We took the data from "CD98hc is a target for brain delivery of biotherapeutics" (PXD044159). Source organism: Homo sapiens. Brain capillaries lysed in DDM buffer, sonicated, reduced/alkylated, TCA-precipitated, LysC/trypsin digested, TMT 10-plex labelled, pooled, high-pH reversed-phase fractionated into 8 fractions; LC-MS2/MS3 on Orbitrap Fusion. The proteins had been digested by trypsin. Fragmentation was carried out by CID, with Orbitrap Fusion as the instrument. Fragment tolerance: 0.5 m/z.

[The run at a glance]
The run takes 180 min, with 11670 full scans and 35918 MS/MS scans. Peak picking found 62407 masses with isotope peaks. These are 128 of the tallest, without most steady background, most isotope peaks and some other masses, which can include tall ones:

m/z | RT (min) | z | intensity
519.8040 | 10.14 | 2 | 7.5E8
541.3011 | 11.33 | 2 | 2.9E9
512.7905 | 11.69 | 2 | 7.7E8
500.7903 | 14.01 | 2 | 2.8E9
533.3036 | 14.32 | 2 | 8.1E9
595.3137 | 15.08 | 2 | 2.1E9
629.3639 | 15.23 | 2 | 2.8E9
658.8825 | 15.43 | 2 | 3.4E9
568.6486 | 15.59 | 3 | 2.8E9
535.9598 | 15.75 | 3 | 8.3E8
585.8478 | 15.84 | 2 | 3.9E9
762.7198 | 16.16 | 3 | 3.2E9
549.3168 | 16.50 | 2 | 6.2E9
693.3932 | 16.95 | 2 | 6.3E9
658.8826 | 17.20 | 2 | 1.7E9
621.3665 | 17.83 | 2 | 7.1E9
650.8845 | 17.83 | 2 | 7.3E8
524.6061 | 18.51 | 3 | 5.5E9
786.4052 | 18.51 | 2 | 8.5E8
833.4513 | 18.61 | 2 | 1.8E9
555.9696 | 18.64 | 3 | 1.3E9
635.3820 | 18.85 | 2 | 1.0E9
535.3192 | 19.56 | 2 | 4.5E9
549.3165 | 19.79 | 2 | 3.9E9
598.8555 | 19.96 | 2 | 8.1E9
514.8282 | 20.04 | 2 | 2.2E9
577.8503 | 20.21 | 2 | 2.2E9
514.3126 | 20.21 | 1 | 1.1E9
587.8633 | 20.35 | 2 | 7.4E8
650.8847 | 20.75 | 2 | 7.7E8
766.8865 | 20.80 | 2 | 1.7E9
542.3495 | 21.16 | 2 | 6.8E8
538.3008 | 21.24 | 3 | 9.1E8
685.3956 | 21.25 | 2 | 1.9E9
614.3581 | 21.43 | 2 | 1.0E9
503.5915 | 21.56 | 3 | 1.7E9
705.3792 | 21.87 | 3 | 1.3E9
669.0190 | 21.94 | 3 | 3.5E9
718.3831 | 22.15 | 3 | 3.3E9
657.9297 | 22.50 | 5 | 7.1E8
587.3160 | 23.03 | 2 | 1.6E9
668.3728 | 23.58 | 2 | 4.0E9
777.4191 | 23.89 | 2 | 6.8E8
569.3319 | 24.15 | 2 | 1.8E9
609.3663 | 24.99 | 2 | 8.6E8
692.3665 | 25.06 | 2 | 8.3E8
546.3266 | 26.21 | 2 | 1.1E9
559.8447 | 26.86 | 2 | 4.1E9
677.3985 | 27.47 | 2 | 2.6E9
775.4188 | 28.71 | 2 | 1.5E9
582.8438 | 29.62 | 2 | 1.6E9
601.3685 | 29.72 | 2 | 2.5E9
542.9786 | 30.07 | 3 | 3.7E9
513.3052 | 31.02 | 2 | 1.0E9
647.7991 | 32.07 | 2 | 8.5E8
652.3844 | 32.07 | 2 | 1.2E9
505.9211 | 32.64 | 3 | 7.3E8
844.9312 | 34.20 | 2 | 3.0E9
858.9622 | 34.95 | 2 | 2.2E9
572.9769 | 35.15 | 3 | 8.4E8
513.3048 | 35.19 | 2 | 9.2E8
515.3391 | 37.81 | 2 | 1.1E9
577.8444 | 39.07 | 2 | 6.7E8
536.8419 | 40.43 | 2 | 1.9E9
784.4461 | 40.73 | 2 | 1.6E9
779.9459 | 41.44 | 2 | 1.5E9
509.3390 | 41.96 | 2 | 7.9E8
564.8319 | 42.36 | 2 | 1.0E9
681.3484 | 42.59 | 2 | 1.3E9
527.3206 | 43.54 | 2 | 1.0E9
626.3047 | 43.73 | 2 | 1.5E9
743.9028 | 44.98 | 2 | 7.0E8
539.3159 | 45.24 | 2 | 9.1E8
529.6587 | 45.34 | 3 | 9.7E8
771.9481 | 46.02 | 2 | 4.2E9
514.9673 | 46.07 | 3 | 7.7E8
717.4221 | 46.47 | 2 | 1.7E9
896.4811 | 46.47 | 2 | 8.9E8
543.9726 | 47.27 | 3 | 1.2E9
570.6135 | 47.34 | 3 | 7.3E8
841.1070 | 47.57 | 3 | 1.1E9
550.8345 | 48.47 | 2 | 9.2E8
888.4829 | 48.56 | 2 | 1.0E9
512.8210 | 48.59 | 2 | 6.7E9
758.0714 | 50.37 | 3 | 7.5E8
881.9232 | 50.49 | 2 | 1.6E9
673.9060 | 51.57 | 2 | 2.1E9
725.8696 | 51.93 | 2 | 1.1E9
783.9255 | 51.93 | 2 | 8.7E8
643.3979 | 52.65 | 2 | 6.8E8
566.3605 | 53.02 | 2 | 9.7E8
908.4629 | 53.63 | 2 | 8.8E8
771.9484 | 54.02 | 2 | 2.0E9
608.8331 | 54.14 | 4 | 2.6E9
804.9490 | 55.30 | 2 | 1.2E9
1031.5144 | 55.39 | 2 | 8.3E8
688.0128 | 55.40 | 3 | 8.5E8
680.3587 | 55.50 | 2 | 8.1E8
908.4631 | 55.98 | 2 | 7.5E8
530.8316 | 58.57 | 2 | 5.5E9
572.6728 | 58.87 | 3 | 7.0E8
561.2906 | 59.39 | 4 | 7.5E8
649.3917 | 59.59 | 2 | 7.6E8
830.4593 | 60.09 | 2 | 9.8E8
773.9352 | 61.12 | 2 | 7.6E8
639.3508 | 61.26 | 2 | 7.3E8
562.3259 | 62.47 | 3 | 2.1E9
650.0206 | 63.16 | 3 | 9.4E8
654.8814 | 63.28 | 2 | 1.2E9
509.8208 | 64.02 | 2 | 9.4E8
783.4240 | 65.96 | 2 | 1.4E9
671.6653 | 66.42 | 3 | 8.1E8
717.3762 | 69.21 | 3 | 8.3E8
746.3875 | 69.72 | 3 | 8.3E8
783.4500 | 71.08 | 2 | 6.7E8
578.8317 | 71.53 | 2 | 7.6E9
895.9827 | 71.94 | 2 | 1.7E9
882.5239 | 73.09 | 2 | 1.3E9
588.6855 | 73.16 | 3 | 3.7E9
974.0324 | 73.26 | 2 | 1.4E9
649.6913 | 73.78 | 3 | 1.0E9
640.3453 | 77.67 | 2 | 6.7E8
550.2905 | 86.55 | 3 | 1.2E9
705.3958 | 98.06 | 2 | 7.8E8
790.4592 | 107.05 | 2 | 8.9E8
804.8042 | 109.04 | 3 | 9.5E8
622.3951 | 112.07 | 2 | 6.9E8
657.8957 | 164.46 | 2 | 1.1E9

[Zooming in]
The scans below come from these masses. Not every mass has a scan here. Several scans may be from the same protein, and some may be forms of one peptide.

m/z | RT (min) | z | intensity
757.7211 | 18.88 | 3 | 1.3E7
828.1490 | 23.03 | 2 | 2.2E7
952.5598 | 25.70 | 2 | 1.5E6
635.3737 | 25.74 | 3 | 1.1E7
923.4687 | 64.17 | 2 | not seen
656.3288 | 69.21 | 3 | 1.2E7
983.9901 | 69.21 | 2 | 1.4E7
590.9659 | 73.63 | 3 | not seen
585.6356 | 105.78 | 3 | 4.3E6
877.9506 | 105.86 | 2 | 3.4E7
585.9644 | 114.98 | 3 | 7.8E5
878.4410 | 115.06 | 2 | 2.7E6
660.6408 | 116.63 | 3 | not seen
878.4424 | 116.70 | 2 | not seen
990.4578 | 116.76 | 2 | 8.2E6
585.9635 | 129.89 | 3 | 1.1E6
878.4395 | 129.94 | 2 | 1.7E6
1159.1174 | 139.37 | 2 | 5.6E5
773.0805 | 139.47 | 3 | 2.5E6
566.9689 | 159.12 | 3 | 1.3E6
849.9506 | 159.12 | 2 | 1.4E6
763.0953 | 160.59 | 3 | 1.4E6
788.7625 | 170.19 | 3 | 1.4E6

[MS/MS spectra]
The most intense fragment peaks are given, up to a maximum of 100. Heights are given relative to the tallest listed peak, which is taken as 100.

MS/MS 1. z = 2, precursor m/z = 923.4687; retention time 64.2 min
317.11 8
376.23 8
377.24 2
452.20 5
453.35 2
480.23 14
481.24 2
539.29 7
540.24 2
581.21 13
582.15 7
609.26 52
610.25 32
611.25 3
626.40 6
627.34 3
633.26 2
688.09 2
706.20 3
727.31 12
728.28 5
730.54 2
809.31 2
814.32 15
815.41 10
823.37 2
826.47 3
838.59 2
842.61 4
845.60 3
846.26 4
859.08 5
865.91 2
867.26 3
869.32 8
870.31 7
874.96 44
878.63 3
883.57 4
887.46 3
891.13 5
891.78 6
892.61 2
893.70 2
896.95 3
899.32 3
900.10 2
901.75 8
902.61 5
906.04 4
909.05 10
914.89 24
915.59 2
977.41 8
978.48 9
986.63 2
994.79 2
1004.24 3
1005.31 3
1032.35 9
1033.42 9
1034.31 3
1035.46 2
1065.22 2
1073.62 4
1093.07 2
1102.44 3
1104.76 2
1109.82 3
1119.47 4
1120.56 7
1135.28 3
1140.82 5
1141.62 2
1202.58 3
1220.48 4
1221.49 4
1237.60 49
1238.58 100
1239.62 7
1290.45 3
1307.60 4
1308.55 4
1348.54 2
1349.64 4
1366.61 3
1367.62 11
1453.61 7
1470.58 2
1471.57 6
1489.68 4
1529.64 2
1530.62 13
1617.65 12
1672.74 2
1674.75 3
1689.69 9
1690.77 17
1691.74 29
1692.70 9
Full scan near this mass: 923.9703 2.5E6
Proposed sequence: [TMT6plex]-SYEPYYSTSYK[TMT6plex] [0.99]
Source protein: Neurofilament light polypeptide (NEFL, P07196)
Interpreted peaks: y1 376.23; y2 539.29; y3 626.40; y4 727.31; y5 814.32; y6 977.41; y8 1237.60; y9 1366.61; y10 1529.64; b1 317.11; b2 480.23; b3 609.26; b4 706.20; b5 869.32; b6 1032.35; b7 1119.47; b8 1220.48; b9 1307.60; b10 1470.58; y9-H2O 1348.54; y9-NH3 1349.64; b8-H2O 1202.58; a2 452.20; a3 581.21; y1 13C 377.24; b2 13C 481.24; y2 13C 540.24; y4 13C 728.28; y5 13C 815.41; b8 13C 1221.49

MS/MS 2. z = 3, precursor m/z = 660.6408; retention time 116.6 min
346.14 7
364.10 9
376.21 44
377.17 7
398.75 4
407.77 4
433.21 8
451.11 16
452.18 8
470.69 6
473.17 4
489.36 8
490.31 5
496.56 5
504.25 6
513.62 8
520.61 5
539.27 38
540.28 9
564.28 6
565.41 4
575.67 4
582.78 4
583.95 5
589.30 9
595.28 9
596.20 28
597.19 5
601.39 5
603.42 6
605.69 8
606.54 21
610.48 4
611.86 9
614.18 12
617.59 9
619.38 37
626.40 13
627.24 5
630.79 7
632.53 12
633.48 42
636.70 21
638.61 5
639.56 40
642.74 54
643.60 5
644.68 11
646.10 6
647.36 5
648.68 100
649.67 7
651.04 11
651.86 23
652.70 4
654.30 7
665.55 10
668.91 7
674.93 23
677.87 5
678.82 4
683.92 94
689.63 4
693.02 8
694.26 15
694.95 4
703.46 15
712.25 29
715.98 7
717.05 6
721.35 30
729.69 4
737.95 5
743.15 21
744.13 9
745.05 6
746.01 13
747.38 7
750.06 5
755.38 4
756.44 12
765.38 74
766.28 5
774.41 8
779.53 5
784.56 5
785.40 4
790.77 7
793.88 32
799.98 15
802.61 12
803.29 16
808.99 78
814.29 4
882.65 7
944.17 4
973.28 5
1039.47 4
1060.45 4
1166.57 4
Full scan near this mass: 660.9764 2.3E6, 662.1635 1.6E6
Against scan 1, the neutral mass is about 133.98 Da heavier. Shared peaks include scan 1's y1, y2, y3 and y5. Shifted by that mass: that scan's b1 to 451.11 (b4 here), b2 to 614.18 (b5 here), b3 to 743.15 (b6 here).
Proposed sequence: [Acetyl]-SSFSYEPYYSTSYK[TMT6plex] [0.99]
Source protein: Neurofilament light polypeptide (NEFL, P07196)
Interpreted peaks: y1 376.21; y2 539.27; y3 626.40; y5 814.29; y6²⁺ 489.36; y8²⁺ 619.38; y9²⁺ 683.92; y10²⁺ 765.38; y11²⁺ 808.99; b3 364.10; b4 451.11; b5 614.18; b6 743.15; b12²⁺ 721.35; b13²⁺ 803.29; y9-H2O²⁺ 674.93; y10-H2O²⁺ 756.44; y11-H2O²⁺ 799.98; b5-H2O 596.20; b12-H2O²⁺ 712.25; b13-H2O²⁺ 793.88; y1 13C 377.17; y2 13C 540.28; b5-H2O 13C 597.19; b6 13C 744.13

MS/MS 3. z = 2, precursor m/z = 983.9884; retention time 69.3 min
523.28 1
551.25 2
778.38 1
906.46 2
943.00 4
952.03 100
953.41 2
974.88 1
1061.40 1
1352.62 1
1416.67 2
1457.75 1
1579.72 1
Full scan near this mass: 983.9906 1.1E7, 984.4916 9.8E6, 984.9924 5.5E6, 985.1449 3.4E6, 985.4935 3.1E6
Proposed sequence: [TMT6plex]-SAYGGLQTSSYLM[Oxidation]STR [0.90]
Source protein: Neurofilament light polypeptide (NEFL, P07196)
Interpreted peaks: y13 1416.67; b3 551.25; b6 778.38; b7 906.46; b12 1457.75; a3 523.28

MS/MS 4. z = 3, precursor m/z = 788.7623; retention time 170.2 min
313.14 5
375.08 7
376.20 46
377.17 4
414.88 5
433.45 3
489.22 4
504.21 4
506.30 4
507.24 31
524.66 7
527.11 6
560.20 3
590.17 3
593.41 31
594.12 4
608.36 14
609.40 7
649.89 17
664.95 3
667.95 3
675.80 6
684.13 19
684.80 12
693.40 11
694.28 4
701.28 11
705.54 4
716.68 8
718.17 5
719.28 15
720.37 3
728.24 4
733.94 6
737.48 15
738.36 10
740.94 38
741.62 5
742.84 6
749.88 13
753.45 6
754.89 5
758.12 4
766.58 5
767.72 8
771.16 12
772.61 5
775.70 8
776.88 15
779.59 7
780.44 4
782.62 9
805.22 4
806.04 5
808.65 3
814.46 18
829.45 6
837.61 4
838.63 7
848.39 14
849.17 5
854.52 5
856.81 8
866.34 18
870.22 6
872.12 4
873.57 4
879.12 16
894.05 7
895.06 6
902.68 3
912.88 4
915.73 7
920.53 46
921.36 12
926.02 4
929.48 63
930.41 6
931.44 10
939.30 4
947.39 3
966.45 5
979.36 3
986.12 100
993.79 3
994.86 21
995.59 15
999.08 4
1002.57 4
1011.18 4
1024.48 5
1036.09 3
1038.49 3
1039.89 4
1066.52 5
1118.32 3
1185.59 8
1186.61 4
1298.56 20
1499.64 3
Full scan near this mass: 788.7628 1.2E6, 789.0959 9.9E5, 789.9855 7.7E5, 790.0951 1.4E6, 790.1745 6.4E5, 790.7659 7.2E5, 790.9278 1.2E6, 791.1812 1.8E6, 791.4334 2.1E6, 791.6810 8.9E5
Proposed sequence: [TMT6plex]-TQEIQENLLSLEETMK[TMT6plex] [0.99]
Source protein: Rho guanine nucleotide exchange factor 1 (ARHGEF1, Q92888)
Interpreted peaks: y1 376.20; y2 507.24; y3 608.36; y4 737.48; y5 866.34; y6 979.36; y7 1066.52; b4 701.28; b5 829.45; b8 1185.59; b8²⁺ 593.41; b9 1298.56; b9²⁺ 649.89; b10²⁺ 693.40; b11²⁺ 749.88; b12²⁺ 814.46; b13²⁺ 879.12; b14²⁺ 929.48; b15²⁺ 994.86; y4-H2O 719.28; y5-H2O 848.39; b11-H2O²⁺ 740.94; b14-H2O²⁺ 920.53; b15-H2O²⁺ 986.12; a3 560.20; b10-H2O²⁺ or b10-NH3²⁺ 684.80; y1 13C 377.17; y3 13C 609.40; b8 13C 1186.61

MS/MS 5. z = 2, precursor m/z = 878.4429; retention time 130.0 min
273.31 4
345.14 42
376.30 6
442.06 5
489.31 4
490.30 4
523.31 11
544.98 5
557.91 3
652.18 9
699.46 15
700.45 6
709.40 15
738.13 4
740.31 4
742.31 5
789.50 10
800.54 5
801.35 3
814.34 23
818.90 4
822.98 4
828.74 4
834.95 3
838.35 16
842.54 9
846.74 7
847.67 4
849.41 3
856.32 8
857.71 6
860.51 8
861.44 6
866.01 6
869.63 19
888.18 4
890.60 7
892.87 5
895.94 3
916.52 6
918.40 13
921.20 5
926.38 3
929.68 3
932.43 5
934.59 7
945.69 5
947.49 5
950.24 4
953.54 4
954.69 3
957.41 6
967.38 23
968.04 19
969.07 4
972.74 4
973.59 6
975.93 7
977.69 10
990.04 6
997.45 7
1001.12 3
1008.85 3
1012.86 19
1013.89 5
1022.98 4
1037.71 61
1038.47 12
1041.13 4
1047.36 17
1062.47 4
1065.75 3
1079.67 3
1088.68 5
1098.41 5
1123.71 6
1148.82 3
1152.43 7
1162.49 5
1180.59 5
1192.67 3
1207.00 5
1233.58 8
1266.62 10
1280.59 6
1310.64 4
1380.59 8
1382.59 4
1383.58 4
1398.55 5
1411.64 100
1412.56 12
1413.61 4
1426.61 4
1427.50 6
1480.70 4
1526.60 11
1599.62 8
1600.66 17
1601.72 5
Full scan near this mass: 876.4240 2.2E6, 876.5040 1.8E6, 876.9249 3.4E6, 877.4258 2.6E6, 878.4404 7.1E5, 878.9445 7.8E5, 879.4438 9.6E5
Proposed sequence: [TMT6plex]-N[Deamidated]MQNAEEWFK[TMT6plex] [0.98]
Source protein: Neurofilament light polypeptide (NEFL, P07196)
Interpreted peaks: y1 376.30; y2 523.31; y3 709.40; y4 838.35; y5 967.38; y6 1038.47; y8 1280.59; y9 1411.64; b1 345.14; b5 789.50; b6 918.40; b7 1047.36; b8 1233.58; b9 1380.59; parent-H2O²⁺ 869.63; y9 13C 1412.56

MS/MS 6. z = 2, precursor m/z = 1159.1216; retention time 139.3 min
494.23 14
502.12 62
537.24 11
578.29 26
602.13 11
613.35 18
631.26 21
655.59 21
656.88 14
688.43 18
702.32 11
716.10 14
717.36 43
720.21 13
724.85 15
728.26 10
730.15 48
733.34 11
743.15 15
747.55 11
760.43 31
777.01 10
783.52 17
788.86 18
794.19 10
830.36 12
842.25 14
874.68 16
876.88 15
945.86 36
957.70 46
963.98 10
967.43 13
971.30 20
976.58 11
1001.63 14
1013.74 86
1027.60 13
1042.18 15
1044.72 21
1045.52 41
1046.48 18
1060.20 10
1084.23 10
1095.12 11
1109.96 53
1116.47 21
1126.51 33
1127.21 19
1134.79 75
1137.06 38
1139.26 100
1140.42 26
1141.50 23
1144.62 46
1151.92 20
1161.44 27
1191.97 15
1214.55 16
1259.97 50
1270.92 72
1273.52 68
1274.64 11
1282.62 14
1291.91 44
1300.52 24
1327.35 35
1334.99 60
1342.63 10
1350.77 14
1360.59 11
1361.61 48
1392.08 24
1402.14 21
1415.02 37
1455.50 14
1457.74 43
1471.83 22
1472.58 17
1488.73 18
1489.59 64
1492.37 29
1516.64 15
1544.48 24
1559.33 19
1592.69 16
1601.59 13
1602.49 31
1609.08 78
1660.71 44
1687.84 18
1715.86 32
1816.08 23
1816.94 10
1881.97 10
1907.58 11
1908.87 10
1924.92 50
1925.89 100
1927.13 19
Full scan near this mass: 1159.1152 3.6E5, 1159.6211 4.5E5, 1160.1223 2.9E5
Proposed sequence: [TMT6plex]-YPLLLQSIGQNTEEPTER [0.90]
Source protein: Rho guanine nucleotide exchange factor 1 (ARHGEF1, Q92888)
Interpreted peaks: y4 502.12; y5 631.26; y6 760.43; y11 1273.52; y12 1360.59; y13 1488.73; y14 1601.59; y17 1924.92; b6 957.70; b7 1044.72; b9 1214.55; b14 1816.08; b7-NH3 1027.60; a4 688.43; b10 or y12-H2O 1342.63; y11 13C 1274.64; b14 13C 1816.94

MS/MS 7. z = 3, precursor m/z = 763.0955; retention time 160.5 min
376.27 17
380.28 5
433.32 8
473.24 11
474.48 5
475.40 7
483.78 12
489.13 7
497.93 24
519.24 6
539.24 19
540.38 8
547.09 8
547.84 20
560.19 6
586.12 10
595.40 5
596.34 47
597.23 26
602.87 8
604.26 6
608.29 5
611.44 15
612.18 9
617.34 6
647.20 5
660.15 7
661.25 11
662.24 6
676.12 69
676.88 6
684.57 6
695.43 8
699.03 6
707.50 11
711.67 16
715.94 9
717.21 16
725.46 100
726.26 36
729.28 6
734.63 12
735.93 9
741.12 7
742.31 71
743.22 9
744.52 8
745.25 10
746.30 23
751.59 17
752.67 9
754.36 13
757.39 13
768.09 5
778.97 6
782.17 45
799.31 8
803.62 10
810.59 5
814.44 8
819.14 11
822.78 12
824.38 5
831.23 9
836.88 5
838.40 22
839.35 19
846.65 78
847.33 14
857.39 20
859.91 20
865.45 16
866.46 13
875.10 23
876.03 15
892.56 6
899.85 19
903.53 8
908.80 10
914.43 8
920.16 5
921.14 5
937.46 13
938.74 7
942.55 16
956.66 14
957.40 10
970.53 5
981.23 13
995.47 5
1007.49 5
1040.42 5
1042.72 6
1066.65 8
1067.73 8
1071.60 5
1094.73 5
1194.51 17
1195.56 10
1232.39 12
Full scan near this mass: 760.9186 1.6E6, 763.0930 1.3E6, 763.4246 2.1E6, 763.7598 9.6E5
Proposed sequence: [TMT6plex]-LASELNHVQEVLEGYK[TMT6plex] [0.99]
Source protein: Keratin, type II cuticular Hb5 (KRT85, P78386) (or a close relative), a common contaminant
Interpreted peaks: y1 376.27; y2 539.24; y3 596.34; y5 838.40; y7 1066.65; y8 1194.51; y10²⁺ 715.94; b6 857.39; b7²⁺ 497.93; b9²⁺ 611.44; b10²⁺ 676.12; b12²⁺ 782.17; b13²⁺ 846.65; b14²⁺ 875.10; b15²⁺ 956.66; b4-H2O 612.18; a3 473.24; y4 or b11²⁺ 725.46; y6 or y14²⁺ 937.46; y2 13C 540.38; y8 13C 1195.56

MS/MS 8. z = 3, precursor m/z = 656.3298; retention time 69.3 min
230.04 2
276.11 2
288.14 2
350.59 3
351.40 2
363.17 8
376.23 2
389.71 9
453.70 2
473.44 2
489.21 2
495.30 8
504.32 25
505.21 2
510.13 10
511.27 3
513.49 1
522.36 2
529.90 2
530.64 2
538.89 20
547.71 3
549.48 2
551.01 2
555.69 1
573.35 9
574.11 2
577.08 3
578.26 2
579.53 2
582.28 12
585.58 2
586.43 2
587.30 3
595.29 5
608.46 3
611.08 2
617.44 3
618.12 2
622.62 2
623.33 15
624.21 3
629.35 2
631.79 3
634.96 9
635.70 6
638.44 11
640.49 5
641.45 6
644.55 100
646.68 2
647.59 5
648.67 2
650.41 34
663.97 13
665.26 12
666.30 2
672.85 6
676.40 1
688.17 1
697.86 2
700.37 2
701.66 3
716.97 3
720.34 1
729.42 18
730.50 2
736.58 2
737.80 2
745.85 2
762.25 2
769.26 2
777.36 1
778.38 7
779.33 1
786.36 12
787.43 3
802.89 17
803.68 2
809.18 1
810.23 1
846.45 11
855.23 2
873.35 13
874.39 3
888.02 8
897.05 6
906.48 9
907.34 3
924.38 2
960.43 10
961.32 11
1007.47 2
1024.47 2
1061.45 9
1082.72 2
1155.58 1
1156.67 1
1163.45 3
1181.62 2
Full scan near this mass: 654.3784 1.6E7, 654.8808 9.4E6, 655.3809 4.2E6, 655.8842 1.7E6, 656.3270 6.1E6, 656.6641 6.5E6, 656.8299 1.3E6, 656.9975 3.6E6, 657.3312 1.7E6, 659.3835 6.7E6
Proposed sequence: [TMT6plex]-SAYGGLQTSSYLM[Oxidation]STR [0.99]
Source protein: Neurofilament light polypeptide (NEFL, P07196)
Interpreted peaks: y2 276.11; y3 363.17; y4 510.13; y5 623.33; y6 786.36; y7 873.35; y8 960.43; y9 1061.45; y10²⁺ 595.29; b5 665.26; b6 778.38; b6²⁺ 389.71; b7 906.48; b8²⁺ 504.32; b9²⁺ 547.71; b11²⁺ 672.85; b12²⁺ 729.42; b13²⁺ 802.89; b14²⁺ 846.45; b15²⁺ 897.05; b8-H2O²⁺ 495.30; b9-H2O²⁺ 538.89; b10-H2O²⁺ 582.28; b11-H2O²⁺ 663.97; parent-H2O³⁺ 650.41; y4 13C 511.27; y5 13C 624.21; b5 13C 666.30; b6 13C 779.33; y6 13C 787.43; y7 13C 874.39; b7 13C 907.34

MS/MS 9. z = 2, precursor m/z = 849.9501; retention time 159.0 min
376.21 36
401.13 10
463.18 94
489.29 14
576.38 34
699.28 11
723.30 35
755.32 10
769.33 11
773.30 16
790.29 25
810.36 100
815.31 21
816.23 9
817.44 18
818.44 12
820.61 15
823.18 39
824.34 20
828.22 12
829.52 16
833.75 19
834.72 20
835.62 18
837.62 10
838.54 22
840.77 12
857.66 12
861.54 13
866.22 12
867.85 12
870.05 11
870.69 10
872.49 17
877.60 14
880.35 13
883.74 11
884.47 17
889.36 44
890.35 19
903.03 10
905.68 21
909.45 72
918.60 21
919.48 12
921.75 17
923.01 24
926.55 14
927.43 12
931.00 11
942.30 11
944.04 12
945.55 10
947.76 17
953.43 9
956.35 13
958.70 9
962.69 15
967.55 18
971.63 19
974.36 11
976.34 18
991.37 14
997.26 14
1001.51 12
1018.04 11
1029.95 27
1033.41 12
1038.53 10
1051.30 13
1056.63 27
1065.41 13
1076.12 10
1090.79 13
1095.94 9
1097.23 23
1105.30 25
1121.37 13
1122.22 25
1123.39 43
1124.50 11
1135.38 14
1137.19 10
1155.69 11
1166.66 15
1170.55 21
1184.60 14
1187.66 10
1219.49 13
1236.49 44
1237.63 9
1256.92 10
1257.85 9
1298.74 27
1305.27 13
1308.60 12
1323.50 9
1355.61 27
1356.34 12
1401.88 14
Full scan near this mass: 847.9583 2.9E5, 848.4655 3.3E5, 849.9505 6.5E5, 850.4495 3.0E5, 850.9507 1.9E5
Proposed sequence: DADVQNFVSFISK[TMT6plex] [0.99]
Source protein: Enoyl-CoA delta isomerase 1, mitochondrial (ECI1, P42126)
Interpreted peaks: y1 376.21; y2 463.18; y3 576.38; y4 723.30; y5 810.36; y6 909.45; y7 1056.63; y8 1170.55; y9 1298.74; y10²⁺ 699.28; b4 401.13; b7 790.29; b8 889.36; b9 976.34; b10 1123.39; b11 1236.49; b12 1323.50; y7-H2O 1038.53; b11-NH3 1219.49; parent-H2O²⁺ 840.77; b8 13C 890.35; b10 13C 1124.50; b11 13C 1237.63

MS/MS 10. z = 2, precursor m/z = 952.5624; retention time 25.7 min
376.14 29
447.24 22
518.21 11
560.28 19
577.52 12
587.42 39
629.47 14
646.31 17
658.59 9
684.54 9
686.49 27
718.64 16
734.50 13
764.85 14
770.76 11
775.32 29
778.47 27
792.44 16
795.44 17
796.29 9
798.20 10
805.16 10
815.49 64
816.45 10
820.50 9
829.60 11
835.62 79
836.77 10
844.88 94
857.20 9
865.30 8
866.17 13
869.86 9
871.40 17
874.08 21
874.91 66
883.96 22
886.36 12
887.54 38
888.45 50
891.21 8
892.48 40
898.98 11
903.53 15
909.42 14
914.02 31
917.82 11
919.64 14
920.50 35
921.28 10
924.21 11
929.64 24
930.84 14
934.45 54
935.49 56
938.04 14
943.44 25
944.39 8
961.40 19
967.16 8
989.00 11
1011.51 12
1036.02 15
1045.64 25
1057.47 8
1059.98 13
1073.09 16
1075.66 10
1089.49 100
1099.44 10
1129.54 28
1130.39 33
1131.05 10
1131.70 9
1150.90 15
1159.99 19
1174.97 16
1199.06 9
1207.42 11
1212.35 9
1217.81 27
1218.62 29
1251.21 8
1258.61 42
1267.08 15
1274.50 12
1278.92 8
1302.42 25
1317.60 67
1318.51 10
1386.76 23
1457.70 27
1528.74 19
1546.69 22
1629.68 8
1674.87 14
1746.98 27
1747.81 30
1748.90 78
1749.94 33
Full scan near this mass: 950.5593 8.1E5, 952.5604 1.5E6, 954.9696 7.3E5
Proposed sequence: [TMT6plex]-K[TMT6plex]VEGAGEEQAAK[TMT6plex] [0.90]
Source protein: Neurofilament light polypeptide (NEFL, P07196)
Interpreted peaks: y1 376.14; y2 447.24; y3 518.21; y4 646.31; y5 775.32; y7 961.40; y9 1089.49; y10 1218.62; y11 1317.60; b1 587.42; b2 686.49; b3 815.49; b7 1129.54; b8 1258.61; b9 1386.76; b10 1457.70; b11 1528.74; y6-H2O 886.36; b3 13C 816.45; y11 13C 1318.51

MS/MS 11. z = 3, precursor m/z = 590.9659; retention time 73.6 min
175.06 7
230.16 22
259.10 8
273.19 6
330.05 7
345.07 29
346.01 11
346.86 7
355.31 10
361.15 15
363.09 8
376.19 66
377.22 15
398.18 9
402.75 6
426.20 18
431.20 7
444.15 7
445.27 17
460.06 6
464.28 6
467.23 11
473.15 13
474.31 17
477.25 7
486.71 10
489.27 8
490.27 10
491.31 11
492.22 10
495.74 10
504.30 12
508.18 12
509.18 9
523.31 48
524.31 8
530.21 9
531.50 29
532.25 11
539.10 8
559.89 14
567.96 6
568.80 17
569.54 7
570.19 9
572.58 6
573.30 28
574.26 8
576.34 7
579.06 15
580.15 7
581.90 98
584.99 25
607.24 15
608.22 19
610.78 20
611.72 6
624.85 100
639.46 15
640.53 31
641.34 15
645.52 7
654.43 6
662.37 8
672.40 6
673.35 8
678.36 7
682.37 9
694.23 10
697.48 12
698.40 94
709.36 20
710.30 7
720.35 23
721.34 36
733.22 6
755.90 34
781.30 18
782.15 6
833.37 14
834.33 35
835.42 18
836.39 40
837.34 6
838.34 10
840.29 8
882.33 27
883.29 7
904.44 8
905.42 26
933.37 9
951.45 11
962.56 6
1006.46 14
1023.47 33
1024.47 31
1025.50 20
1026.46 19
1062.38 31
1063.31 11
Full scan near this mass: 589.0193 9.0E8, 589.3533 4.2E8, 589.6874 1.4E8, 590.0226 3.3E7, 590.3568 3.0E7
Against scan 5, this peptide measures about 15.00 Da heavier. Recurring here: that scan's y1, y2, y3 and y4. Moved by the same mass: that scan's b6 to 933.37, b7 to 1062.38.
Proposed sequence: [TMT6plex]-NM[Oxidation]QNAEEWFK[TMT6plex] [0.90]
Source protein: Neurofilament light polypeptide (NEFL, P07196)
Interpreted peaks: y1 376.19; y2 523.31; y3 709.36; y3²⁺ 355.31; y4 838.34; y8²⁺ 640.53; b2 491.31; b4 733.22; b5²⁺ 402.75; b6 933.37; b6²⁺ 467.23; b7 1062.38; b8²⁺ 624.85; b9²⁺ 698.40; b2-H2O 473.15; parent-H2O³⁺ 584.99; y1 13C 377.22; y2 13C 524.31; y3 13C 710.30; b7 13C 1063.31

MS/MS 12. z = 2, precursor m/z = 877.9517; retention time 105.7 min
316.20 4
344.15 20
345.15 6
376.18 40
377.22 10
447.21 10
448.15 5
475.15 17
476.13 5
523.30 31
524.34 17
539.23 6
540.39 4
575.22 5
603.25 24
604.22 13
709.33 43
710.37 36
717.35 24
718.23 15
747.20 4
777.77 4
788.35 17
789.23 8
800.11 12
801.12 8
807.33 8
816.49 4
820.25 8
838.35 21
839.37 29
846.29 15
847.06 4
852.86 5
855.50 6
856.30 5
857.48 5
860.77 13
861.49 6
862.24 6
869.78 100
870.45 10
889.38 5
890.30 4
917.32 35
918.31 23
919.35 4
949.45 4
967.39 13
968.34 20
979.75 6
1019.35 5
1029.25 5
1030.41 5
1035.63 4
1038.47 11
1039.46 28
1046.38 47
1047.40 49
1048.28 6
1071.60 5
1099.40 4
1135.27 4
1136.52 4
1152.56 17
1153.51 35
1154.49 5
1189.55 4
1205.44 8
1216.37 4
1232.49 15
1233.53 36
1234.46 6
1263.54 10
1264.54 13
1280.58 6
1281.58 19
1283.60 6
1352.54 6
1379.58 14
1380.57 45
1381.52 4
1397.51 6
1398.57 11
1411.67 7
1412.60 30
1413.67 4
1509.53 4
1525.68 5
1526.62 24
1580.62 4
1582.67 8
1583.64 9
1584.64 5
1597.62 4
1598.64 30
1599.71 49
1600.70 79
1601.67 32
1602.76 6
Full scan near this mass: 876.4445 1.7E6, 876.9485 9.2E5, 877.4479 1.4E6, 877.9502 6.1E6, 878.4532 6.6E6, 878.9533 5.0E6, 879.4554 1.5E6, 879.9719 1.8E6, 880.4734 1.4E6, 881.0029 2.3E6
Relative to scan 5, the neutral mass is about 0.98 Da lighter. The peaks in common include scan 5's y1, y2, y3, y4, y5, y6, y8 and y9.
Proposed sequence: [TMT6plex]-NMQNAEEWFK[TMT6plex] [0.99]
Source protein: Neurofilament light polypeptide (NEFL, P07196)
Interpreted peaks: y1 376.18; y2 523.30; y3 709.33; y4 838.35; y5 967.39; y6 1038.47; y7 1152.56; y8 1280.58; y9 1411.67; b1 344.15; b2 475.15; b3 603.25; b4 717.35; b5 788.35; b6 917.32; b7 1046.38; b8 1232.49; b9 1379.58; y5-H2O 949.45; y8-NH3 1263.54; a1 316.20; a2 447.21; a3 575.22; a6 889.38; parent-NH3²⁺ 869.78; y1 13C 377.22; b2 13C 476.13; b4 13C 718.23; b5 13C 789.23; b6 13C 918.31

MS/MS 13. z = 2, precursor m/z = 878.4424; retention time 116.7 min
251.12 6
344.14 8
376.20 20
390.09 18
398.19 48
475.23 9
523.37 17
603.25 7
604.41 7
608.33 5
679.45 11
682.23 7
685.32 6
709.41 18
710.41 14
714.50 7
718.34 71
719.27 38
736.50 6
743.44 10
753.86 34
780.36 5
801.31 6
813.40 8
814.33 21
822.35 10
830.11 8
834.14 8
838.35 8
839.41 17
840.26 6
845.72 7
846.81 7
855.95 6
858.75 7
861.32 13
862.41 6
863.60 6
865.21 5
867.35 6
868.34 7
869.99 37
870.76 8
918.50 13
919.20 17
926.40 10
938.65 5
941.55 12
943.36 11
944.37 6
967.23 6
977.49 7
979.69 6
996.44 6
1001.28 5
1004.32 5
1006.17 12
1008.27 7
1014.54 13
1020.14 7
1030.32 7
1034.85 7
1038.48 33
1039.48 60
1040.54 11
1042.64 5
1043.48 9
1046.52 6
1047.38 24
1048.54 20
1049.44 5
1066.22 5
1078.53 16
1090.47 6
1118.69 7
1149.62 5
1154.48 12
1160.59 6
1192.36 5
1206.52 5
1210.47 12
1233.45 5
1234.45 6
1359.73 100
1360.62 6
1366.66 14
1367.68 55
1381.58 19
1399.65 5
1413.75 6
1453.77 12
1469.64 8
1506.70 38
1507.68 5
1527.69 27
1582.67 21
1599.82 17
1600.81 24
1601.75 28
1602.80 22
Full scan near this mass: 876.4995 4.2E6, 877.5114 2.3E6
The same precursor as scan 5, but 13 min earlier. A modification may sit on another residue here, which would move the fragments between the two sites. Shared peaks include that scan's b6, b7, b8, y1, y2, y3, y4 and y6.
Proposed sequence: [TMT6plex]-NMQN[Deamidated]AEEWFK[TMT6plex] [0.85]; alternatively [TMT6plex]-NMQ[Deamidated]NAEEWFK[TMT6plex] [0.10]
The doubt is over which residue is modified.
Source protein: Neurofilament light polypeptide (NEFL, P07196)
Interpreted peaks (first sequence): y1 376.20; y2 523.37; y3 709.41; y4 838.35; y6 1038.48; b1 344.14; b2 475.23; b3 603.25; b4 718.34; b6 918.50; b7 1047.38; b8 1233.45; b7-NH3 1030.32; b4 13C 719.27; b7 13C 1048.54

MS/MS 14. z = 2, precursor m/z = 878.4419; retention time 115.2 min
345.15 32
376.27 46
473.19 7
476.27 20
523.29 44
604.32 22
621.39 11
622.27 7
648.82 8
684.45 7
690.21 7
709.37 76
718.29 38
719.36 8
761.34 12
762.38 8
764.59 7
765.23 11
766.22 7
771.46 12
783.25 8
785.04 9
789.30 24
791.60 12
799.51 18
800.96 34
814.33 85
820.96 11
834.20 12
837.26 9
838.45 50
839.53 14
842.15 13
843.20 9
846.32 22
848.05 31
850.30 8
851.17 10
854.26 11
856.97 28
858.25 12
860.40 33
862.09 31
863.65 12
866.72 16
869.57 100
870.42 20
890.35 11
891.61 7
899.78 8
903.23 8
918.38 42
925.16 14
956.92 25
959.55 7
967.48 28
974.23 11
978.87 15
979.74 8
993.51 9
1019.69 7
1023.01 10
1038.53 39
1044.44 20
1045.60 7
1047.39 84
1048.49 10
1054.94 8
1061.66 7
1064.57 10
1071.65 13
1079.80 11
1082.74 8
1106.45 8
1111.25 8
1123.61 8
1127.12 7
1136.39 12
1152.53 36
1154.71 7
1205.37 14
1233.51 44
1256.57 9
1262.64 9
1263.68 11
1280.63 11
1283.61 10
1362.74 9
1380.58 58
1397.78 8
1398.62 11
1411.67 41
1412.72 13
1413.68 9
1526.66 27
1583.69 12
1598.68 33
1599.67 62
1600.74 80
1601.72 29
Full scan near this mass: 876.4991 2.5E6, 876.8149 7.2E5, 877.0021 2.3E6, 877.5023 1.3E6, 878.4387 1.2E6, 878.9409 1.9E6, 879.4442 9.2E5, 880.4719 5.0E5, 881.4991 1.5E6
The same precursor as scan 13, but 2 min earlier. A modification may sit on another residue here, which would move the fragments between the two sites. Shared peaks include that scan's b6, b7, b8, y1, y2, y3, y4 and y6.
Proposed sequence: [TMT6plex]-N[Deamidated]MQNAEEWFK[TMT6plex] [0.99]
Source protein: Neurofilament light polypeptide (NEFL, P07196)
Interpreted peaks: y1 376.27; y2 523.29; y3 709.37; y4 838.45; y5 967.48; y6 1038.53; y7 1152.53; y8 1280.63; y9 1411.67; b1 345.15; b2 476.27; b3 604.32; b4 718.29; b5 789.30; b6 918.38; b7 1047.39; b8 1233.51; b9 1380.58; y8-H2O 1262.64; a4 690.21; a5 761.34; a6 890.35; parent-H2O²⁺ 869.57; b4 13C 719.36; y4 13C 839.53; b7 13C 1048.49; y9 13C 1412.72

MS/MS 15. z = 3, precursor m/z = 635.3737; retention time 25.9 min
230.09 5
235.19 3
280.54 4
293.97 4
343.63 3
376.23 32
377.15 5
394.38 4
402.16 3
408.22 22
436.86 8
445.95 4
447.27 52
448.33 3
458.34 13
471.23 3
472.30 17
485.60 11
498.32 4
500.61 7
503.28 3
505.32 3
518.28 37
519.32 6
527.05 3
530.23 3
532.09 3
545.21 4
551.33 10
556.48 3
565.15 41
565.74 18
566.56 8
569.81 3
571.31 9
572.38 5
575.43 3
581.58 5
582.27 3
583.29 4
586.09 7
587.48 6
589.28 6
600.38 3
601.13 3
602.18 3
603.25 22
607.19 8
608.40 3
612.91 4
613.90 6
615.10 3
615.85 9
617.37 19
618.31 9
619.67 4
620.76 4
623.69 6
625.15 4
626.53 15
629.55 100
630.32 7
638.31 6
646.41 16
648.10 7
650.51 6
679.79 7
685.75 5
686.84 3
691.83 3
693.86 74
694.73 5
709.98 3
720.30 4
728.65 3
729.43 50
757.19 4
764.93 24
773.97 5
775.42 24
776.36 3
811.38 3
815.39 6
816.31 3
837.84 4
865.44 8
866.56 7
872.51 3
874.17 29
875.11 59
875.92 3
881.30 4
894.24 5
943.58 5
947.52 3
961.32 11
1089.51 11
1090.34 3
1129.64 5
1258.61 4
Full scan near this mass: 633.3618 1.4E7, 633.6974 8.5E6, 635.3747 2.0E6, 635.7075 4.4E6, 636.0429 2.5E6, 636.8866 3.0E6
The same neutral mass as scan 10, at another charge and at about the same time. The peaks in common include that scan's b7, b8, y1, y2, y3, y4, y5 and y9.
Proposed sequence: [TMT6plex]-K[TMT6plex]VEGAGEEQAAK[TMT6plex] [0.99]
Source protein: Neurofilament light polypeptide (NEFL, P07196)
Interpreted peaks: y1 376.23; y2 447.27; y3 518.28; y4 646.41; y5 775.42; y9 1089.51; y9²⁺ 545.21; b1 587.48; b3²⁺ 408.22; b4 872.51; b4²⁺ 436.86; b5 943.58; b7 1129.64; b7²⁺ 565.15; b8 1258.61; b9²⁺ 693.86; b10²⁺ 729.43; b11²⁺ 764.93; b5²⁺ or y7-H2O²⁺ 472.30; parent-H2O³⁺ 629.55; y1 13C 377.15; y2 13C 448.33; y3 13C 519.32; y5 13C 776.36; y9 13C 1090.34

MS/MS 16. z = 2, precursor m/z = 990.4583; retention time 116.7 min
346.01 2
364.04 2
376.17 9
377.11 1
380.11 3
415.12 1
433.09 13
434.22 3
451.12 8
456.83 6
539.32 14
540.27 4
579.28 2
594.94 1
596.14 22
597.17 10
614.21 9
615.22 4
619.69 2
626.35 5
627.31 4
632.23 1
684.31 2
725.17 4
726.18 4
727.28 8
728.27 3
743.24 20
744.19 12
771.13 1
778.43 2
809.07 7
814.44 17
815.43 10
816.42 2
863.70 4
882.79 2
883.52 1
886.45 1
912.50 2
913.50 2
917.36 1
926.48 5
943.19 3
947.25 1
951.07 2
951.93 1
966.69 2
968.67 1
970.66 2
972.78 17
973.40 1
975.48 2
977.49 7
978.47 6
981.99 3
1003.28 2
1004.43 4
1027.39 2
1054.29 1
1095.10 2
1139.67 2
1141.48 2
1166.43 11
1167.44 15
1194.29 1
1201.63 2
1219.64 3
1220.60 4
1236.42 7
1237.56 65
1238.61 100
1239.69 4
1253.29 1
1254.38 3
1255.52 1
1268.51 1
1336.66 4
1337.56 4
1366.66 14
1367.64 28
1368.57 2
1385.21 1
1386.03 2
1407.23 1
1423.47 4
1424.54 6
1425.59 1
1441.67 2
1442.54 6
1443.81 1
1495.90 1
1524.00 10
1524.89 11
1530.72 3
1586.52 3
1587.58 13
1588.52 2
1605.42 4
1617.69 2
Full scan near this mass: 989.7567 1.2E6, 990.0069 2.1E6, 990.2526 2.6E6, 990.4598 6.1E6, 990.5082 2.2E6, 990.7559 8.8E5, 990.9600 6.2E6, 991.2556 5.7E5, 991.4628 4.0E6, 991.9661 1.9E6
Same neutral mass as scan 2, in a different charge state and at about the same time. Shared peaks include that scan's b4, b5, b6, y1, y2, y3, y5 and y11²⁺.
Proposed sequence: [Acetyl]-SSFSYEPYYSTSYK[TMT6plex] [0.99]
Source protein: Neurofilament light polypeptide (NEFL, P07196)
Interpreted peaks: y1 376.17; y2 539.32; y3 626.35; y4 727.28; y5 814.44; y6 977.49; y8 1237.56; y9 1366.66; y11²⁺ 809.07; b3 364.04; b4 451.12; b5 614.21; b6 743.24; b8 1003.28; b9 1166.43; b12 1441.67; y8-H2O 1219.64; y8-NH3 1220.60; b4-H2O 433.09; b5-H2O 596.14; b6-H2O 725.17; b10-NH3 1236.42; b12-H2O 1423.47; b12-NH3 1424.54; b13-H2O 1586.52; b13-NH3 1587.58; y1 13C 377.11; b4-H2O 13C 434.22; y2 13C 540.27; b5-H2O 13C 597.17; b5 13C 615.22; y4 13C 728.27; b6 13C 744.19; y5 13C 815.43; b12-NH3 13C 1425.59; b13-NH3 13C 1588.52

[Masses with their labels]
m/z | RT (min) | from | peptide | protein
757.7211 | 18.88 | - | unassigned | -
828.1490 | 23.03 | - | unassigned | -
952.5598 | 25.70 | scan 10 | [TMT6plex]-K[TMT6plex]VEGAGEEQAAK[TMT6plex] | NEFL
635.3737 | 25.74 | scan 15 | [TMT6plex]-K[TMT6plex]VEGAGEEQAAK[TMT6plex] | NEFL
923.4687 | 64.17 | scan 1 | [TMT6plex]-SYEPYYSTSYK[TMT6plex] | NEFL
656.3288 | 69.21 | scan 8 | [TMT6plex]-SAYGGLQTSSYLM[Oxidation]STR | NEFL
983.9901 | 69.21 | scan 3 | [TMT6plex]-SAYGGLQTSSYLM[Oxidation]STR | NEFL
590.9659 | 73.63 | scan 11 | [TMT6plex]-NM[Oxidation]QNAEEWFK[TMT6plex] | NEFL
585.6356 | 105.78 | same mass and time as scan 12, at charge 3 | [TMT6plex]-NMQNAEEWFK[TMT6plex] | NEFL
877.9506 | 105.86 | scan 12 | [TMT6plex]-NMQNAEEWFK[TMT6plex] | NEFL
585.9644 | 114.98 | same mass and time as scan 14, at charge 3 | [TMT6plex]-N[Deamidated]MQNAEEWFK[TMT6plex] | NEFL
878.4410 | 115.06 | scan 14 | [TMT6plex]-N[Deamidated]MQNAEEWFK[TMT6plex] | NEFL
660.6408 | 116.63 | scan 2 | [Acetyl]-SSFSYEPYYSTSYK[TMT6plex] | NEFL
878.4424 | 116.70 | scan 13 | [TMT6plex]-NMQN[Deamidated]AEEWFK[TMT6plex] (site uncertain) | NEFL
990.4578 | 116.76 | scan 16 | [Acetyl]-SSFSYEPYYSTSYK[TMT6plex] | NEFL
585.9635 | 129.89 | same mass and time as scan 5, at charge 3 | [TMT6plex]-N[Deamidated]MQNAEEWFK[TMT6plex] | NEFL
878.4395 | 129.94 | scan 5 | [TMT6plex]-N[Deamidated]MQNAEEWFK[TMT6plex] | NEFL
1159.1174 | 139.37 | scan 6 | [TMT6plex]-YPLLLQSIGQNTEEPTER | ARHGEF1
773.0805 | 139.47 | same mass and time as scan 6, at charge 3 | [TMT6plex]-YPLLLQSIGQNTEEPTER | ARHGEF1
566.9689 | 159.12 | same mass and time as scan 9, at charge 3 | DADVQNFVSFISK[TMT6plex] | ECI1
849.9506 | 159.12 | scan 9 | DADVQNFVSFISK[TMT6plex] | ECI1
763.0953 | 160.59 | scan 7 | [TMT6plex]-LASELNHVQEVLEGYK[TMT6plex] | KRT85 (or a close relative), a contaminant
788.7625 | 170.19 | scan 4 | [TMT6plex]-TQEIQENLLSLEETMK[TMT6plex] | ARHGEF1

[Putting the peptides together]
- Scans 1, 2, 3, 5, 8, 10, 11, 12, 13, 14, 15 and 16: 5 peptides of Neurofilament light polypeptide (NEFL, P07196). These scans cover residues 2-15, 272-281, 422-437 and 529-540 of its 543 residues.
- Scans 4 and 6: 2 peptides of Rho guanine nucleotide exchange factor 1 (ARHGEF1, Q92888). These scans cover residues 568-585 and 867-882 of its 912 residues.